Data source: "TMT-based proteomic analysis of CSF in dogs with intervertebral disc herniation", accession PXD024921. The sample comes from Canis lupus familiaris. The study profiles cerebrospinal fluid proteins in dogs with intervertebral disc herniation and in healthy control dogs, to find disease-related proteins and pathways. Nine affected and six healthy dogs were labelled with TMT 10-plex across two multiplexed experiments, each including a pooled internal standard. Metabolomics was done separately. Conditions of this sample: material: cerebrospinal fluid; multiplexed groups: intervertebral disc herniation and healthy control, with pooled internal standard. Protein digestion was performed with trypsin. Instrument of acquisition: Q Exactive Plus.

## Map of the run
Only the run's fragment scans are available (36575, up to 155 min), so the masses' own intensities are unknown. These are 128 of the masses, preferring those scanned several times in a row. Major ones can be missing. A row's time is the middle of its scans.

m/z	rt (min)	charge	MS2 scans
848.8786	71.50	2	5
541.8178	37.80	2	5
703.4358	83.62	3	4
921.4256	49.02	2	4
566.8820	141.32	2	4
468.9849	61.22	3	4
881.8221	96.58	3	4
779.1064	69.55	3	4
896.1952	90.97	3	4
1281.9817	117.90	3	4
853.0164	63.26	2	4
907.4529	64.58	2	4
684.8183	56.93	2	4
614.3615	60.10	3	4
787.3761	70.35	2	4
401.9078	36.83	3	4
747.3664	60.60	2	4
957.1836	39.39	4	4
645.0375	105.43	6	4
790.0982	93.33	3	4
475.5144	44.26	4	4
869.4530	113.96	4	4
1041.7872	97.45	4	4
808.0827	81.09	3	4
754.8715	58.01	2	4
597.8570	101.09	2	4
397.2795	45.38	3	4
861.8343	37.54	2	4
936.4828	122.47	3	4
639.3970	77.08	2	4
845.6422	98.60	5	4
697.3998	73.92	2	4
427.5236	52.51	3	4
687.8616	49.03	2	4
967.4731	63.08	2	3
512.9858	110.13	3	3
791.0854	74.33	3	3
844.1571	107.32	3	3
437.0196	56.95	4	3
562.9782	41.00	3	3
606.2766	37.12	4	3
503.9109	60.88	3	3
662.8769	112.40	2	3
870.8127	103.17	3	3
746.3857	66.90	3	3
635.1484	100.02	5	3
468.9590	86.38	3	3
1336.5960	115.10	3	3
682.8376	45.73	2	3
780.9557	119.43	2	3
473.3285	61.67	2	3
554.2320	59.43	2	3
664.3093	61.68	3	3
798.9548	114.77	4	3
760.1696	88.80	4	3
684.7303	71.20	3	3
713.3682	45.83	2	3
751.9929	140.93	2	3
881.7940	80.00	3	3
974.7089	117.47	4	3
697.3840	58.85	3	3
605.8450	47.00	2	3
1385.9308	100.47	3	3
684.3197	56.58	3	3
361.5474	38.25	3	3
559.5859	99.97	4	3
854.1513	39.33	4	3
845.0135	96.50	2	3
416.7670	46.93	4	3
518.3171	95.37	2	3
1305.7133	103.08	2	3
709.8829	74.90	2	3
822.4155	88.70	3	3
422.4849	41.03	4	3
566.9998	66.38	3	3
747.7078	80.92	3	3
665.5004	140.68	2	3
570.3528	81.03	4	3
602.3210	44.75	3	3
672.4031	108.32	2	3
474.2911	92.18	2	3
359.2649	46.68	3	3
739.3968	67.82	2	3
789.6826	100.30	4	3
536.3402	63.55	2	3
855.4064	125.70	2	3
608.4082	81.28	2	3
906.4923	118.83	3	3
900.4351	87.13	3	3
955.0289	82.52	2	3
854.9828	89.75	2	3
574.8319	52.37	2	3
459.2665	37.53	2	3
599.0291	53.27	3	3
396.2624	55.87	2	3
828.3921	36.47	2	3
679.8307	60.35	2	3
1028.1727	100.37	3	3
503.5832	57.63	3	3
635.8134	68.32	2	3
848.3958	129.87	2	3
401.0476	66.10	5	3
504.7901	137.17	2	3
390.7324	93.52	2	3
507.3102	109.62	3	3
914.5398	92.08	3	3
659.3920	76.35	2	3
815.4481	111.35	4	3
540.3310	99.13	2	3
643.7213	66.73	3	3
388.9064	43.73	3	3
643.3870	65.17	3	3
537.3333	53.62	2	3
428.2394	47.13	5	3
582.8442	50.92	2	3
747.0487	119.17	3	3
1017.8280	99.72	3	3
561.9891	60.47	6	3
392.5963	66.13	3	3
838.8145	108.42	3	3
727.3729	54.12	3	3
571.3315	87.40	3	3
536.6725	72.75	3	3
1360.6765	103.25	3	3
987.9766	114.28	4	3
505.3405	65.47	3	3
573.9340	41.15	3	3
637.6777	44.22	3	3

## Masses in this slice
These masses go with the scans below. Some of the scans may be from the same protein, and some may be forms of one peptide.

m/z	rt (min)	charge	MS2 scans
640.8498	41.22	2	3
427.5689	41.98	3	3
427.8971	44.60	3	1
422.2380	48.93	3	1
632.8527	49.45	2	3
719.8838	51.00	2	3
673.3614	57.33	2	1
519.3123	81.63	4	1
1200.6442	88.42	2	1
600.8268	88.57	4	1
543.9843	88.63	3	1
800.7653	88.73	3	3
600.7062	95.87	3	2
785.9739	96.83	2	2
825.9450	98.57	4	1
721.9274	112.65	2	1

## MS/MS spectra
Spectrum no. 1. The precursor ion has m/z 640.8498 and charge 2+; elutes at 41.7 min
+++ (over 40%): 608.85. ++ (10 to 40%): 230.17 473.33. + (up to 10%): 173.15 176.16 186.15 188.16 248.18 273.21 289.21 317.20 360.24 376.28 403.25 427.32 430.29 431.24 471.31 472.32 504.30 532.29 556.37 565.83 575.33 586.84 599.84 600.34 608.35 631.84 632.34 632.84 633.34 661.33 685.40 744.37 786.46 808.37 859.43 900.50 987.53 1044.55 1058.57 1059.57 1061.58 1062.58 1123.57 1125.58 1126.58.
Assignment: (tmt)-SNTEM(ox)PK(tmt)
Chance of being right: 0.99
Competing matches: none close
Protein: Angiotensinogen (AGT, A0A8C0NFU3)
Assigned peaks: 376.28 is y1 | 473.33 is y2 | 317.20 is b1 | 431.24 is b2 | 532.29 is b3 | 661.33 is b4 | 808.37 is b5 | 556.37 is y3-CH4SO | 685.40 is y4-CH4SO | 786.46 is y5-CH4SO | 900.50 is y6-CH4SO | 744.37 is b5-CH4SO | 289.21 is a1 | 403.25 is a2 | 504.30 is a3 | 633.34 is a4 | 608.85 is prec-CH4SO^2 | 631.84 is prec-H2O^2 | 230.17 is cleaved tag | 632.34 is prec-H2O^2 isotope

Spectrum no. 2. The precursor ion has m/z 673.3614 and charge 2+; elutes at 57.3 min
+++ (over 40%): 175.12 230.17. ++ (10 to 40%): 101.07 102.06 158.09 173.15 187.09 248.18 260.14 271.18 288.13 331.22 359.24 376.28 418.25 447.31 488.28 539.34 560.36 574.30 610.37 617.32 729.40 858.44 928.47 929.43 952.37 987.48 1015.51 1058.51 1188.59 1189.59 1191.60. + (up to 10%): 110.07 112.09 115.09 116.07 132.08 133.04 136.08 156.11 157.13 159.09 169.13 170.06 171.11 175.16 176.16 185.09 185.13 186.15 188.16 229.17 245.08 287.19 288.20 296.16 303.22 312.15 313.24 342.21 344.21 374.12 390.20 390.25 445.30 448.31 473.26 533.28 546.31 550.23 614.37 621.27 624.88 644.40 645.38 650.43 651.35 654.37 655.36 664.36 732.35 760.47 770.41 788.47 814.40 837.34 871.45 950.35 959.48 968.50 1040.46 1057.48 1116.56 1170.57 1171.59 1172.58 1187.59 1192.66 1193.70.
Assignment: (tmt)-TSPVDEEALR
Chance of being right: 0.99
Competing matches: none close
Protein: Angiotensinogen (AGT, A0A8C0NFU3)
Assigned peaks: 175.12 is y1 | 288.20 is y2 | 359.24 is y3 | 488.28 is y4 | 617.32 is y5 | 732.35 is y6 | 928.47 is y8 | 1015.51 is y9 | 331.22 is b1 | 418.25 is b2 | 614.37 is b4 | 729.40 is b5 | 858.44 is b6 | 987.48 is b7 | 1058.51 is b8 | 158.09 is y1-NH3 | 271.18 is y2-NH3 | 342.21 is y3-NH3 | 814.40 is y7-NH3 | 303.22 is a1 | 390.25 is a2 | 959.48 is a7 | 664.36 is prec-H2O^2 | 312.15 is int(PVD) | 374.12 is int(DEE) | 102.06 is imm. E | 112.09 is imm. R-NH3 | 230.17 is cleaved tag
Likely interfering peptide: (tmt)-C(cam)C(cam)ATDDPPTC(cam)YAK(tmt) (3+, m/z 672.98): 376.28 is y1 | 447.31 is y2 | 550.23 is b2 | 610.37 is y3 | 621.27 is b3 | 770.41 is y4 | 837.34 is b5 | 952.37 is b6 | 968.50 is y6

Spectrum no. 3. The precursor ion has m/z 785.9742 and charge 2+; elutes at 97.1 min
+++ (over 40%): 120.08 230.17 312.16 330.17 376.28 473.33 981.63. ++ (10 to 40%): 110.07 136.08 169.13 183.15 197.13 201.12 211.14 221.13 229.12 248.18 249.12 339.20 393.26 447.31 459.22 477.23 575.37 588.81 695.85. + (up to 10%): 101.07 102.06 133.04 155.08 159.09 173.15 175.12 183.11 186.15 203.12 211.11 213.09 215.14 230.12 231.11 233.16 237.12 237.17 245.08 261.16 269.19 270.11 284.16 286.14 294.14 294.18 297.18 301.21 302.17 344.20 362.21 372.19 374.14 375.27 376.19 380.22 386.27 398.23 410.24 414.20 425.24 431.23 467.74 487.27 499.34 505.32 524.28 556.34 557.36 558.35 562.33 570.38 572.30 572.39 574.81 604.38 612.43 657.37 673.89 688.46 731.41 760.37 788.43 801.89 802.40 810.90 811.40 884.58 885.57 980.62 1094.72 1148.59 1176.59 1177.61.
Assignment: DLTFLPVPIQAK(tmt)
Chance of being right: 0.99
Competing matches: none close
Protein: Angiotensinogen (AGT, A0A8C0NFU3)
Assigned peaks: 376.28 is y1 | 447.31 is y2 | 575.37 is y3 | 688.46 is y4 | 884.58 is y6 | 981.63 is y7 | 1094.72 is y8 | 229.12 is b2 | 330.17 is b3 | 477.23 is b4 | 557.36 is y3-H2O | 558.35 is y3-NH3 | 211.11 is b2-H2O | 312.16 is b3-H2O | 459.22 is b4-H2O | 572.30 is b5-H2O | 201.12 is a2 | 302.17 is a3 | 169.13 is int(PV-CO) | 183.15 is int(LP-CO) | 197.13 is int(PV) | 211.14 is int(LP) | 215.14 is int(LT) | 221.13 is int(TF-CO) | 231.11 is int(TF-H2O) | 233.16 is int(FL-CO) | 249.12 is int(TF) | 261.16 is int(FL) | 294.18 is int(PVP) | 339.20 is int(PIQ) | 344.20 is int(LTF-H2O) | 362.21 is int(LTF) | 410.24 is int(PIQA) | 101.07 is imm. Q | 120.08 is imm. F | 230.17 is cleaved tag

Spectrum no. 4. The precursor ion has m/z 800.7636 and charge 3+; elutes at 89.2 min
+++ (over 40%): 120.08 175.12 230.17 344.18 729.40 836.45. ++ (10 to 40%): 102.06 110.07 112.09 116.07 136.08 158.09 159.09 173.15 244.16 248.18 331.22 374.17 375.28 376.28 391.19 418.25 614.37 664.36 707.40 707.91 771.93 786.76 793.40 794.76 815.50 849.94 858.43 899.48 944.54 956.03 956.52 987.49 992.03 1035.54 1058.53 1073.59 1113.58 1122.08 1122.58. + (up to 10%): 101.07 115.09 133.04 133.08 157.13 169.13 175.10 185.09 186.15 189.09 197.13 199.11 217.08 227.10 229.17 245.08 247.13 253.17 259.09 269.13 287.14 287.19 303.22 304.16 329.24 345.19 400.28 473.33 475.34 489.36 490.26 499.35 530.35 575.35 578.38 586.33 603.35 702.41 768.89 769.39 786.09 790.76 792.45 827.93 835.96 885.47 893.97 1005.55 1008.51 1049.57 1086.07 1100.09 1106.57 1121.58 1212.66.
Against scan 2, this peptide measures about 1054.56 Da heavier. Recurring here: scan 2's b1, b2, b4, b5, b6, b7, b8 and y1.
Assignment: (tmt)-TSPVDEEALREELVLVSER
Chance of being right: 0.99
Competing matches: none close
Protein: Angiotensinogen (AGT, A0A8C0NFU3)
Assigned peaks: 175.12 is y1 | 304.16 is y2 | 391.19 is y3 | 490.26 is y4 | 603.35 is y5 | 702.41 is y6 | 815.50 is y7 | 944.54 is y8 | 1073.59 is y9 | 707.40 is y12^2 | 771.93 is y13^2 | 836.45 is y14^2 | 893.97 is y15^2 | 992.03 is y17^2 | 1035.54 is y18^2 | 331.22 is b1 | 418.25 is b2 | 614.37 is b4 | 729.40 is b5 | 858.43 is b6 | 987.49 is b7 | 1058.53 is b8 | 664.36 is b10^2 | 793.40 is b12^2 | 849.94 is b13^2 | 899.48 is b14^2 | 956.03 is b15^2 | 1005.55 is b16^2 | 1113.58 is b18^2 | 158.09 is y1-NH3 | 287.14 is y2-NH3 | 374.17 is y3-NH3 | 586.33 is y5-NH3 | 1212.66 is y10-NH3 | 827.93 is y14-NH3^2 | 303.22 is a1 | 794.76 is prec-H2O^3 | 169.13 is int(PV-CO) | 185.09 is int(SP) | 189.09 is int(SE-CO) | 197.13 is int(PV) | 217.08 is int(SE) | 245.08 is int(DE) | 259.09 is int(EE) | 102.06 is imm. E | 112.09 is imm. R-NH3 | 230.17 is cleaved tag

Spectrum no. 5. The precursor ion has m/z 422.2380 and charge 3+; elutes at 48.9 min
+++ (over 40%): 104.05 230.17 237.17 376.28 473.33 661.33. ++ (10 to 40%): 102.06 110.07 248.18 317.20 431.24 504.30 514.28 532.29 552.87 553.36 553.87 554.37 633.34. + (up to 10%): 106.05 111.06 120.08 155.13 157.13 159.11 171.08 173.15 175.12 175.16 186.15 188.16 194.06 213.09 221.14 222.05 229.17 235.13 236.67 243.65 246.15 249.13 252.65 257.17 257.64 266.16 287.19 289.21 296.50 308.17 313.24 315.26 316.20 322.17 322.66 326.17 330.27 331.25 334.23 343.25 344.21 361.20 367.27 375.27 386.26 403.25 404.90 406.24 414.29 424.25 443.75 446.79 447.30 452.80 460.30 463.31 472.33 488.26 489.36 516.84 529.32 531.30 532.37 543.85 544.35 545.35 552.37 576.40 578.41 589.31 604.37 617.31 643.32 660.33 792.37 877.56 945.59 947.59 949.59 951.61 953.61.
Compared with scan 1, the neutral mass is about 15.99 Da lighter. Recurring here: that scan's b1, b2, b3, b4, y1 and y2. Moved by the same mass: that scan's b5 to 792.37.
Assignment: (tmt)-SNTEMPK(tmt)
Chance of being right: 0.99
Competing matches: none close
Protein: Angiotensinogen (AGT, A0A8C0NFU3)
Assigned peaks: 376.28 is y1 | 473.33 is y2 | 237.17 is y2^2 | 604.37 is y3 | 317.20 is b1 | 431.24 is b2 | 532.29 is b3 | 661.33 is b4 | 792.37 is b5 | 514.28 is b3-H2O | 643.32 is b4-H2O | 289.21 is a1 | 403.25 is a2 | 504.30 is a3 | 633.34 is a4 | 102.06 is imm. E | 104.05 is imm. M | 230.17 is cleaved tag

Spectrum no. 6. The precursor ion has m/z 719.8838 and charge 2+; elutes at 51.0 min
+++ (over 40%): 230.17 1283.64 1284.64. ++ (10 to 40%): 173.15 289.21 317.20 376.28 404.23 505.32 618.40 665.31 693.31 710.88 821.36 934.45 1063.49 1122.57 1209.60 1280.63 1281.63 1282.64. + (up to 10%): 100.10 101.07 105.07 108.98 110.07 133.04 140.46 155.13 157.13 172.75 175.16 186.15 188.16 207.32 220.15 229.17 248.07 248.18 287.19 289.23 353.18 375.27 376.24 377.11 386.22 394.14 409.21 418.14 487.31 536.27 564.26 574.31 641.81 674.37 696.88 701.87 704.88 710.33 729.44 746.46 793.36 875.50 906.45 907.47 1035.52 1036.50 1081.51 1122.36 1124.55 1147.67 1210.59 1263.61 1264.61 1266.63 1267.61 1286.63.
Assignment: (tmt)-SSC(cam)EQLEK(tmt)
Chance of being right: 0.99
Competing matches: none close
Protein: Angiotensinogen (AGT, A0A8C0NFU3)
Assigned peaks: 376.28 is y1 | 505.32 is y2 | 618.40 is y3 | 746.46 is y4 | 875.50 is y5 | 1122.57 is y7 | 317.20 is b1 | 404.23 is b2 | 564.26 is b3 | 693.31 is b4 | 821.36 is b5 | 934.45 is b6 | 1063.49 is b7 | 487.31 is y2-H2O | 729.44 is y4-NH3 | 386.22 is b2-H2O | 289.21 is a1 | 376.24 is a2 | 536.27 is a3 | 665.31 is a4 | 906.45 is a6 | 710.88 is prec-H2O^2 | 377.11 is int(SC(cam)E) | 418.14 is int(C(cam)EQ) | 101.07 is imm. Q | 133.04 is imm. C(cam) | 230.17 is cleaved tag

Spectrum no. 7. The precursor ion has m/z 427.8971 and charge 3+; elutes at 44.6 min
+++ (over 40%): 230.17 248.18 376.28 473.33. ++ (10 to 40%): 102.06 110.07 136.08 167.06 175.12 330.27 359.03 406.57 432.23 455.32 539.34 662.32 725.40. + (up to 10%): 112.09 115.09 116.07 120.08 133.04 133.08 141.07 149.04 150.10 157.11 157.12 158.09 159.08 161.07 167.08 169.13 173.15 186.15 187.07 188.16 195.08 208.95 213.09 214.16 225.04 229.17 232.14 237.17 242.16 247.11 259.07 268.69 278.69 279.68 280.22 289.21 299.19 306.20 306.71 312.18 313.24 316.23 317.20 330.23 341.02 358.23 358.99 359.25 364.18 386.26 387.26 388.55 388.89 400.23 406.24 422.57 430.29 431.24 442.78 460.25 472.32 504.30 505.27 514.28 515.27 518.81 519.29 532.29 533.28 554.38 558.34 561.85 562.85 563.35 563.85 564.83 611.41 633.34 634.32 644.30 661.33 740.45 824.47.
Relative to scan 1, this peptide measures about 0.98 Da heavier. Shared peaks include scan 1's b1, y1 and y2. Moved by the same mass: that scan's b2 to 432.23, b3 to 533.28, b4 to 662.32.
Assignment: (tmt)-SN(deam)TEM(ox)PK(tmt)
Chance of being right: 0.98
Competing matches: none close
Protein: Angiotensinogen (AGT, A0A8C0NFU3)
Assigned peaks: 376.28 is y1 | 473.33 is y2 | 237.17 is y2^2 | 317.20 is b1 | 432.23 is b2 | 533.28 is b3 | 662.32 is b4 | 359.25 is y1-NH3 | 455.32 is y2-H2O | 515.27 is b3-H2O | 644.30 is b4-H2O | 289.21 is a1 | 634.32 is a4 | 406.57 is prec-CH4SO^3 | 102.06 is imm. E | 230.17 is cleaved tag

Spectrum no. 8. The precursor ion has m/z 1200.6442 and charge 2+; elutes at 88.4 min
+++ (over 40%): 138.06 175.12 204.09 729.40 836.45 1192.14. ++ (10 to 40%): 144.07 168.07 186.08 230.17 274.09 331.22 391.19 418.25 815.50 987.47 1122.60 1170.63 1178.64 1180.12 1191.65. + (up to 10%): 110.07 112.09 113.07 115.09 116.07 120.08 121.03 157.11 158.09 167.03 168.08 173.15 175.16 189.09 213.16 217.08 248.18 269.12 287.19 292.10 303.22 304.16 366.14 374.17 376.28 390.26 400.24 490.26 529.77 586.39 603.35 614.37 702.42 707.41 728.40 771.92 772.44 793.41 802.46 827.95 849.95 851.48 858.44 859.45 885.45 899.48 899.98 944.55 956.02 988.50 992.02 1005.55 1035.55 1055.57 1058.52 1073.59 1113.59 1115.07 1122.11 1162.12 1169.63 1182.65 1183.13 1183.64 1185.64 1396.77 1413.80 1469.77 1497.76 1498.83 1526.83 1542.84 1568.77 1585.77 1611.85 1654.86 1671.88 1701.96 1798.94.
The same neutral mass as scan 4, at another charge. Recurring here: that scan's y7, y8, y9, y12^2, y13^2, y14^2, y17^2 and y18^2.
Assignment: (tmt)-TSPVDEEALREELVLVSER
Chance of being right: 0.99
Competing matches: none close
Protein: Angiotensinogen (AGT, A0A8C0NFU3)
Assigned peaks: 175.12 is y1 | 304.16 is y2 | 391.19 is y3 | 490.26 is y4 | 603.35 is y5 | 702.42 is y6 | 815.50 is y7 | 944.55 is y8 | 1073.59 is y9 | 1413.80 is y12 | 707.41 is y12^2 | 1542.84 is y13 | 771.92 is y13^2 | 1671.88 is y14 | 836.45 is y14^2 | 992.02 is y17^2 | 1035.55 is y18^2 | 331.22 is b1 | 418.25 is b2 | 614.37 is b4 | 729.40 is b5 | 858.44 is b6 | 987.47 is b7 | 1058.52 is b8 | 1585.77 is b12 | 793.41 is b12^2 | 849.95 is b13^2 | 899.48 is b14^2 | 956.02 is b15^2 | 1005.55 is b16^2 | 1113.59 is b18^2 | 157.11 is y1-H2O | 158.09 is y1-NH3 | 374.17 is y3-NH3 | 1055.57 is y9-H2O | 1396.77 is y12-NH3 | 1654.86 is y14-NH3 | 827.95 is y14-NH3^2 | 885.45 is y15-NH3^2 | 400.24 is b2-H2O | 1568.77 is b12-NH3 | 303.22 is a1 | 390.26 is a2 | 1191.65 is prec-H2O^2 | 1192.14 is prec-NH3^2 | 189.09 is int(SE-CO) | 213.16 is int(LV) | 217.08 is int(SE) | 112.09 is imm. R-NH3 | 230.17 is cleaved tag | 899.98 is b14^2 isotope

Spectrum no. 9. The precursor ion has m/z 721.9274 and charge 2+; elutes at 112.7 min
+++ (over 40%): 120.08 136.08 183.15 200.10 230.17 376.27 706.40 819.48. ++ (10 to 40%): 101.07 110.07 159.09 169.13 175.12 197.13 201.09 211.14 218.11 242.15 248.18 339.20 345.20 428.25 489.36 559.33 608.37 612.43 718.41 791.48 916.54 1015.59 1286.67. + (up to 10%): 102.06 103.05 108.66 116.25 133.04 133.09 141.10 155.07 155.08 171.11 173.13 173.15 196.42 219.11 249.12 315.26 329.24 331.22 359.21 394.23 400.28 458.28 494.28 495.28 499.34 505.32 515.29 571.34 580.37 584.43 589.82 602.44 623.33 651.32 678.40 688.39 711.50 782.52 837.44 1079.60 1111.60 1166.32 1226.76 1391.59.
Assignment: (tmt)-DLTFLPVPIQA
Chance of being right: 0.99
Competing matches: none close
Protein: Angiotensinogen (AGT, A0A8C0NFU3)
Assigned peaks: 218.11 is y2 | 428.25 is y4 | 345.20 is b1 | 458.28 is b2 | 559.33 is b3 | 706.40 is b4 | 819.48 is b5 | 916.54 is b6 | 1015.59 is b7 | 200.10 is y2-H2O | 201.09 is y2-NH3 | 688.39 is b4-H2O | 678.40 is a4 | 791.48 is a5 | 339.20 is int(PIQ) | 101.07 is imm. Q | 120.08 is imm. F | 230.17 is cleaved tag | 219.11 is y2 isotope

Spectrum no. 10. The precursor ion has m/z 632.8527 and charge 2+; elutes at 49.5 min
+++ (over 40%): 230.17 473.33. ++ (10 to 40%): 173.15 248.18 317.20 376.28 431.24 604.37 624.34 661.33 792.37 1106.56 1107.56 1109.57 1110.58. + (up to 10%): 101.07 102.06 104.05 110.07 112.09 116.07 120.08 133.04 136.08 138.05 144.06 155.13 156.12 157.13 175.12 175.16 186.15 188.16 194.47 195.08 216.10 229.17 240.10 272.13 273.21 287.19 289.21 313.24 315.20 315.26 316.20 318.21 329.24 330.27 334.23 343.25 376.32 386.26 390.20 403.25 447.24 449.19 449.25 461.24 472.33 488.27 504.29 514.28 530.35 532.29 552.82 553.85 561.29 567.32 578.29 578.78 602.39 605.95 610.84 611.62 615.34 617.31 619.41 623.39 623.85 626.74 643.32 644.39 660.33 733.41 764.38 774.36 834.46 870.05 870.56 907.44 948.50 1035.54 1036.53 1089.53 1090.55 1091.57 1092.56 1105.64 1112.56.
Same neutral mass as scan 5, in a different charge state. Recurring here: scan 5's b1, b2, b3, b4, b5, y1, y2 and y3.
Assignment: (tmt)-SNTEMPK(tmt)
Chance of being right: 0.99
Competing matches: none close
Protein: Angiotensinogen (AGT, A0A8C0NFU3)
Assigned peaks: 376.28 is y1 | 473.33 is y2 | 604.37 is y3 | 733.41 is y4 | 834.46 is y5 | 948.50 is y6 | 317.20 is b1 | 431.24 is b2 | 532.29 is b3 | 661.33 is b4 | 792.37 is b5 | 514.28 is b3-H2O | 643.32 is b4-H2O | 774.36 is b5-H2O | 289.21 is a1 | 403.25 is a2 | 504.29 is a3 | 764.38 is a5 | 623.85 is prec-H2O^2 | 624.34 is prec-NH3^2 | 216.10 is int(NT) | 102.06 is imm. E | 104.05 is imm. M | 230.17 is cleaved tag

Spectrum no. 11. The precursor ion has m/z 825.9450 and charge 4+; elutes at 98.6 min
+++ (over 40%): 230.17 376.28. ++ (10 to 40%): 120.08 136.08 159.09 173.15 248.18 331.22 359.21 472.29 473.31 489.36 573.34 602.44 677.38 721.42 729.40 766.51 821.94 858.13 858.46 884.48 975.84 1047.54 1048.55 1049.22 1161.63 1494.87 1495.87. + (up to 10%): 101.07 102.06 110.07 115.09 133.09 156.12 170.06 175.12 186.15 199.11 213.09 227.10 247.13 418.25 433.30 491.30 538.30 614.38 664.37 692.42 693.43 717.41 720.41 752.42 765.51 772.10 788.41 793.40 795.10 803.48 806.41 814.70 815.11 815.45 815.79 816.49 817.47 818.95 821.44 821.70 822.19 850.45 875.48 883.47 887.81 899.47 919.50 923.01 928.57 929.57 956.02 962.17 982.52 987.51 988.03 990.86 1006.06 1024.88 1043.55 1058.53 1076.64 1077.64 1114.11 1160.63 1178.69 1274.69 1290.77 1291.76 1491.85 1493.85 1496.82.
Relative to scan 8, this peptide measures about 900.48 Da heavier. Recurring here: that scan's b1, b2, b4, b5, b8, b12^2, b14^2 and b15^2.
Assignment: (tmt)-TSPVDEEALREELVLVSERLEGEDK(tmt)
Chance of being right: 0.99
Competing matches: none close
Protein: Angiotensinogen (AGT, A0A8C0NFU3)
Assigned peaks: 376.28 is y1 | 491.30 is y2 | 677.38 is y4 | 806.41 is y5 | 919.50 is y6 | 538.30 is y7^2 | 752.42 is y11^2 | 923.01 is y14^2 | 772.10 is y18^3 | 815.11 is y19^3 | 858.13 is y20^3 | 990.86 is y24^3 | 331.22 is b1 | 418.25 is b2 | 614.38 is b4 | 729.40 is b5 | 1058.53 is b8 | 664.37 is b10^2 | 793.40 is b12^2 | 899.47 is b14^2 | 956.02 is b15^2 | 875.48 is b21^3 | 975.84 is b24^3 | 788.41 is y5-H2O | 821.44 is prec-H2O^4 | 821.70 is prec-NH3^4 | 102.06 is imm. E | 230.17 is cleaved tag | 815.45 is y19^3 isotope | 858.46 is y20^3 isotope

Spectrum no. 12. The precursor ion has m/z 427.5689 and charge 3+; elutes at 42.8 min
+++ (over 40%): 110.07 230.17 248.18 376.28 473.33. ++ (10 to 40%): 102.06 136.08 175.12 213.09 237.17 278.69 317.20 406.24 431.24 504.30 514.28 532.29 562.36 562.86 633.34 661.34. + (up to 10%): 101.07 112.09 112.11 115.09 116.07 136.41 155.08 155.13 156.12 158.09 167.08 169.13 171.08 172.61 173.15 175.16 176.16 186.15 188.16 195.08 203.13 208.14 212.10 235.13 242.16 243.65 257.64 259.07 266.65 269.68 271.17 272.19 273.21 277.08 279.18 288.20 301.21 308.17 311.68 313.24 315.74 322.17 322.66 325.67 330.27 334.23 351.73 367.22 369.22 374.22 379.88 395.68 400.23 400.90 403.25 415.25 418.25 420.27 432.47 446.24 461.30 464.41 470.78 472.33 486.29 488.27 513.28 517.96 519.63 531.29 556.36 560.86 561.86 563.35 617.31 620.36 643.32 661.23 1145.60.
The same neutral mass as scan 1, in a different charge state. Recurring here: that scan's b1, b2, b3, b4, y1 and y2.
Assignment: (tmt)-SNTEM(ox)PK(tmt)
Chance of being right: 0.99
Competing matches: none close
Protein: Angiotensinogen (AGT, A0A8C0NFU3)
Assigned peaks: 376.28 is y1 | 473.33 is y2 | 237.17 is y2^2 | 620.36 is y3 | 317.20 is b1 | 431.24 is b2 | 532.29 is b3 | 661.34 is b4 | 556.36 is y3-CH4SO | 514.28 is b3-H2O | 643.32 is b4-H2O | 403.25 is a2 | 504.30 is a3 | 633.34 is a4 | 406.24 is prec-CH4SO^3 | 102.06 is imm. E | 230.17 is cleaved tag

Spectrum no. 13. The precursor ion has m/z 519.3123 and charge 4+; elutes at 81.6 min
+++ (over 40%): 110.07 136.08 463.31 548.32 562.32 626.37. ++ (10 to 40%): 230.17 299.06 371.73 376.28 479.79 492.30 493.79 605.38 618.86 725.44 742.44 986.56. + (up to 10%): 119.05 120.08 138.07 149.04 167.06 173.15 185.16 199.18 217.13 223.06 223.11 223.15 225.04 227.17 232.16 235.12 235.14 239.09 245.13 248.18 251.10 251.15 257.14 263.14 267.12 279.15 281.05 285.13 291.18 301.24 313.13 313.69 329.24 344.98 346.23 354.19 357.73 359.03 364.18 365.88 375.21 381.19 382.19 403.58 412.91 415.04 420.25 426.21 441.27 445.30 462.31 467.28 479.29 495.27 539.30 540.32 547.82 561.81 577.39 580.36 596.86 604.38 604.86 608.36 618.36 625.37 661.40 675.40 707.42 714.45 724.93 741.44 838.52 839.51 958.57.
Assignment: (tmt)-VYIHPFHLLVYSK(tmt)
Chance of being right: 0.99
Competing matches: none close
Protein: Angiotensinogen (AGT, A0A8C0NFU3)
Assigned peaks: 376.28 is y1 | 463.31 is y2 | 232.16 is y2^2 | 626.37 is y3 | 313.69 is y3^2 | 725.44 is y4 | 838.52 is y5 | 329.24 is b1 | 492.30 is b2 | 605.38 is b3 | 742.44 is b4 | 371.73 is b4^2 | 420.25 is b5^2 | 986.56 is b6 | 493.79 is b6^2 | 562.32 is b7^2 | 375.21 is b7^3 | 618.86 is b8^2 | 412.91 is b8^3 | 675.40 is b9^2 | 724.93 is b10^2 | 445.30 is y2-H2O | 223.15 is y2-H2O^2 | 608.36 is y3-H2O | 707.42 is y4-H2O | 301.24 is a1 | 577.39 is a3 | 714.45 is a4 | 958.57 is a6 | 199.18 is int(LL-CO) | 217.13 is int(PF-CO) | 223.11 is int(YS-CO) | 227.17 is int(LL) | 235.12 is int(HP) | 235.14 is int(VY-CO) | 245.13 is int(PF) | 251.10 is int(YS) | 251.15 is int(IH) | 257.14 is int(FH-CO) | 263.14 is int(VY) | 285.13 is int(FH) | 382.19 is int(HPF) | 495.27 is int(IHPF) | 110.07 is imm. H | 120.08 is imm. F | 136.08 is imm. Y | 230.17 is cleaved tag

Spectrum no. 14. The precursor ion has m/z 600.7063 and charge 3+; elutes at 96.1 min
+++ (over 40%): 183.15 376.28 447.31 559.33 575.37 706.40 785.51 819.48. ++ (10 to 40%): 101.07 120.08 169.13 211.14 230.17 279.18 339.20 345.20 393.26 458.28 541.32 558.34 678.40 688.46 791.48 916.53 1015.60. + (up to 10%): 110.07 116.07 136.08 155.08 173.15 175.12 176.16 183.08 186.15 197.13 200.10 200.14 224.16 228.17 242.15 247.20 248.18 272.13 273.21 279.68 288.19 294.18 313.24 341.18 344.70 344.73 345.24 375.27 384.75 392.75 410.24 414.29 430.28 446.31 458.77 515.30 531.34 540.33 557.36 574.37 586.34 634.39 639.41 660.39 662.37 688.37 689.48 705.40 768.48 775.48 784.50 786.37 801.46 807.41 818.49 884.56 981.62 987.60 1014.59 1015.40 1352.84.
Relative to scan 3, the neutral mass is about 229.16 Da heavier. Recurring here: scan 3's y1, y2, y3, y4 and y7. Shifted by that mass: scan 3's b2 to 458.28, b3 to 559.33, b4 to 706.40.
Assignment: (tmt)-DLTFLPVPIQAK(tmt)
Chance of being right: 0.99
Competing matches: none close
Protein: Angiotensinogen (AGT, A0A8C0NFU3)
Assigned peaks: 376.28 is y1 | 447.31 is y2 | 224.16 is y2^2 | 575.37 is y3 | 288.19 is y3^2 | 688.46 is y4 | 344.73 is y4^2 | 785.51 is y5 | 393.26 is y5^2 | 981.62 is y7 | 345.20 is b1 | 458.28 is b2 | 559.33 is b3 | 706.40 is b4 | 819.48 is b5 | 916.53 is b6 | 1015.60 is b7 | 557.36 is y3-H2O | 558.34 is y3-NH3 | 768.48 is y5-NH3 | 384.75 is y5-NH3^2 | 541.32 is b3-H2O | 430.28 is a2 | 531.34 is a3 | 678.40 is a4 | 791.48 is a5 | 169.13 is int(PV-CO) | 183.15 is int(LP-CO) | 197.13 is int(PV) | 200.10 is int(QA) | 211.14 is int(LP) | 242.15 is int(IQ) | 294.18 is int(PVP) | 339.20 is int(PIQ) | 410.24 is int(PIQA) | 101.07 is imm. Q | 120.08 is imm. F | 230.17 is cleaved tag

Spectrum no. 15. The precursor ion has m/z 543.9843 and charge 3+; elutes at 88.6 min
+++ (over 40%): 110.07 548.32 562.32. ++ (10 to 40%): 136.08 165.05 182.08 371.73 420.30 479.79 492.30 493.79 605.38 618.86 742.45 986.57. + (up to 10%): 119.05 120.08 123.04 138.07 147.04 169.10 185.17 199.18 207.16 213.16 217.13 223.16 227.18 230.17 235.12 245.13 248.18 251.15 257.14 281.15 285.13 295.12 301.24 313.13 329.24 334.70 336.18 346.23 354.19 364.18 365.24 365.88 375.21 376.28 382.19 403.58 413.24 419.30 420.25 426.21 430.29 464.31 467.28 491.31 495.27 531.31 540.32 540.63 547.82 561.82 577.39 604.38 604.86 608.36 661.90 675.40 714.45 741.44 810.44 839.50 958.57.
Relative to scan 13, this peptide measures about 444.29 Da lighter. The peaks in common include that scan's b4, b4^2, b5^2, b6, b6^2, b7^2, b8^2 and b9^2. Moved by the same mass: scan 13's y3 to 182.08 (y1 here), y4 to 281.15 (y2 here).
Assignment: (tmt)-VYIHPFHLLVY
Chance of being right: 0.99
Competing matches: none close
Protein: Angiotensinogen (AGT, A0A8C0NFU3)
Assigned peaks: 182.08 is y1 | 281.15 is y2 | 329.24 is b1 | 492.30 is b2 | 605.38 is b3 | 742.45 is b4 | 371.73 is b4^2 | 839.50 is b5 | 420.25 is b5^2 | 986.57 is b6 | 493.79 is b6^2 | 562.32 is b7^2 | 618.86 is b8^2 | 675.40 is b9^2 | 301.24 is a1 | 464.31 is a2 | 577.39 is a3 | 714.45 is a4 | 958.57 is a6 | 185.17 is int(LV-CO) | 199.18 is int(LL-CO) | 213.16 is int(LV) | 217.13 is int(PF-CO) | 223.16 is int(IH-CO) | 227.18 is int(LL) | 235.12 is int(HP) | 245.13 is int(PF) | 251.15 is int(IH) | 257.14 is int(FH-CO) | 285.13 is int(FH) | 382.19 is int(HPF) | 495.27 is int(IHPF) | 608.36 is int(PFHLL) | 110.07 is imm. H | 120.08 is imm. F | 136.08 is imm. Y | 230.17 is cleaved tag

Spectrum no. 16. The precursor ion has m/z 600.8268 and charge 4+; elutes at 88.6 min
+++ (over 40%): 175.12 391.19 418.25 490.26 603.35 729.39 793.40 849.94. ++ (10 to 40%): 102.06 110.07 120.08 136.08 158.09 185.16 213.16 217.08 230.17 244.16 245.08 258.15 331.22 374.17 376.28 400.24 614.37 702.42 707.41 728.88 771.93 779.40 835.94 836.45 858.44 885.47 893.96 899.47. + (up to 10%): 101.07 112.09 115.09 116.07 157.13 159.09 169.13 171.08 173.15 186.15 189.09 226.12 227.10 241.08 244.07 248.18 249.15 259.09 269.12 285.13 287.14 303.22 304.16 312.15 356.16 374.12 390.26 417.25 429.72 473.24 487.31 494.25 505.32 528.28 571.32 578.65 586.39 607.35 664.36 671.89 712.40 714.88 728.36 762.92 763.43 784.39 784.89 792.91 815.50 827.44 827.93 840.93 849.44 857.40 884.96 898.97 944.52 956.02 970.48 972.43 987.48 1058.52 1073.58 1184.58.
The same neutral mass as scan 8, at another charge and at about the same time. Shared peaks include that scan's y4, y5, y6, y7, y9, y12^2, y13^2 and y14^2.
Assignment: (tmt)-TSPVDEEALREELVLVSER
Chance of being right: 0.99
Competing matches: none close
Protein: Angiotensinogen (AGT, A0A8C0NFU3)
Assigned peaks: 175.12 is y1 | 304.16 is y2 | 391.19 is y3 | 490.26 is y4 | 603.35 is y5 | 702.42 is y6 | 815.50 is y7 | 1073.58 is y9 | 671.89 is y11^2 | 707.41 is y12^2 | 771.93 is y13^2 | 836.45 is y14^2 | 893.96 is y15^2 | 331.22 is b1 | 418.25 is b2 | 614.37 is b4 | 729.39 is b5 | 858.44 is b6 | 987.48 is b7 | 1058.52 is b8 | 664.36 is b10^2 | 728.88 is b11^2 | 793.40 is b12^2 | 849.94 is b13^2 | 899.47 is b14^2 | 956.02 is b15^2 | 158.09 is y1-NH3 | 287.14 is y2-NH3 | 374.17 is y3-NH3 | 473.24 is y4-NH3 | 762.92 is y13-H2O^2 | 827.44 is y14-H2O^2 | 827.93 is y14-NH3^2 | 884.96 is y15-H2O^2 | 400.24 is b2-H2O | 784.39 is b12-H2O^2 | 840.93 is b13-H2O^2 | 303.22 is a1 | 390.26 is a2 | 487.31 is a3 | 185.16 is int(LV-CO) | 189.09 is int(SE-CO) | 213.16 is int(LV) | 217.08 is int(SE) | 241.08 is int(EE-H2O) | 245.08 is int(DE) | 259.09 is int(EE) | 312.15 is int(PVD) | 374.12 is int(DEE) | 528.28 is int(LREE) | 102.06 is imm. E | 112.09 is imm. R-NH3 | 230.17 is cleaved tag | 763.43 is y13-H2O^2 isotope | 784.89 is b12-H2O^2 isotope

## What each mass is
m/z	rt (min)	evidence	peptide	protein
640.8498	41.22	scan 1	(tmt)-SNTEM(ox)PK(tmt)	AGT
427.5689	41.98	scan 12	(tmt)-SNTEM(ox)PK(tmt)	AGT
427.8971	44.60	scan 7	(tmt)-SN(deam)TEM(ox)PK(tmt)	AGT
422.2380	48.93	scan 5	(tmt)-SNTEMPK(tmt)	AGT
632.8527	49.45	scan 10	(tmt)-SNTEMPK(tmt)	AGT
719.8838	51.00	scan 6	(tmt)-SSC(cam)EQLEK(tmt)	AGT
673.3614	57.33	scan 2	(tmt)-TSPVDEEALR	AGT
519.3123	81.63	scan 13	(tmt)-VYIHPFHLLVYSK(tmt)	AGT
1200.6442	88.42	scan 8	(tmt)-TSPVDEEALREELVLVSER	AGT
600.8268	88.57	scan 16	(tmt)-TSPVDEEALREELVLVSER	AGT
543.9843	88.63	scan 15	(tmt)-VYIHPFHLLVY	AGT
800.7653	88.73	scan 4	(tmt)-TSPVDEEALREELVLVSER	AGT
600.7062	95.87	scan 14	(tmt)-DLTFLPVPIQAK(tmt)	AGT
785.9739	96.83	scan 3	DLTFLPVPIQAK(tmt)	AGT
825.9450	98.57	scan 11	(tmt)-TSPVDEEALREELVLVSERLEGEDK(tmt)	AGT
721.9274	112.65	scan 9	(tmt)-DLTFLPVPIQA	AGT

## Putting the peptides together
- Scans 1, 2, 3, 4, 5, 6, 7, 8, 9, 10, 11, 12, 13, 14, 15 and 16: 9 peptides of Angiotensinogen (AGT, A0A8C0NFU3). These scans cover residues 89-153 of its 539 residues.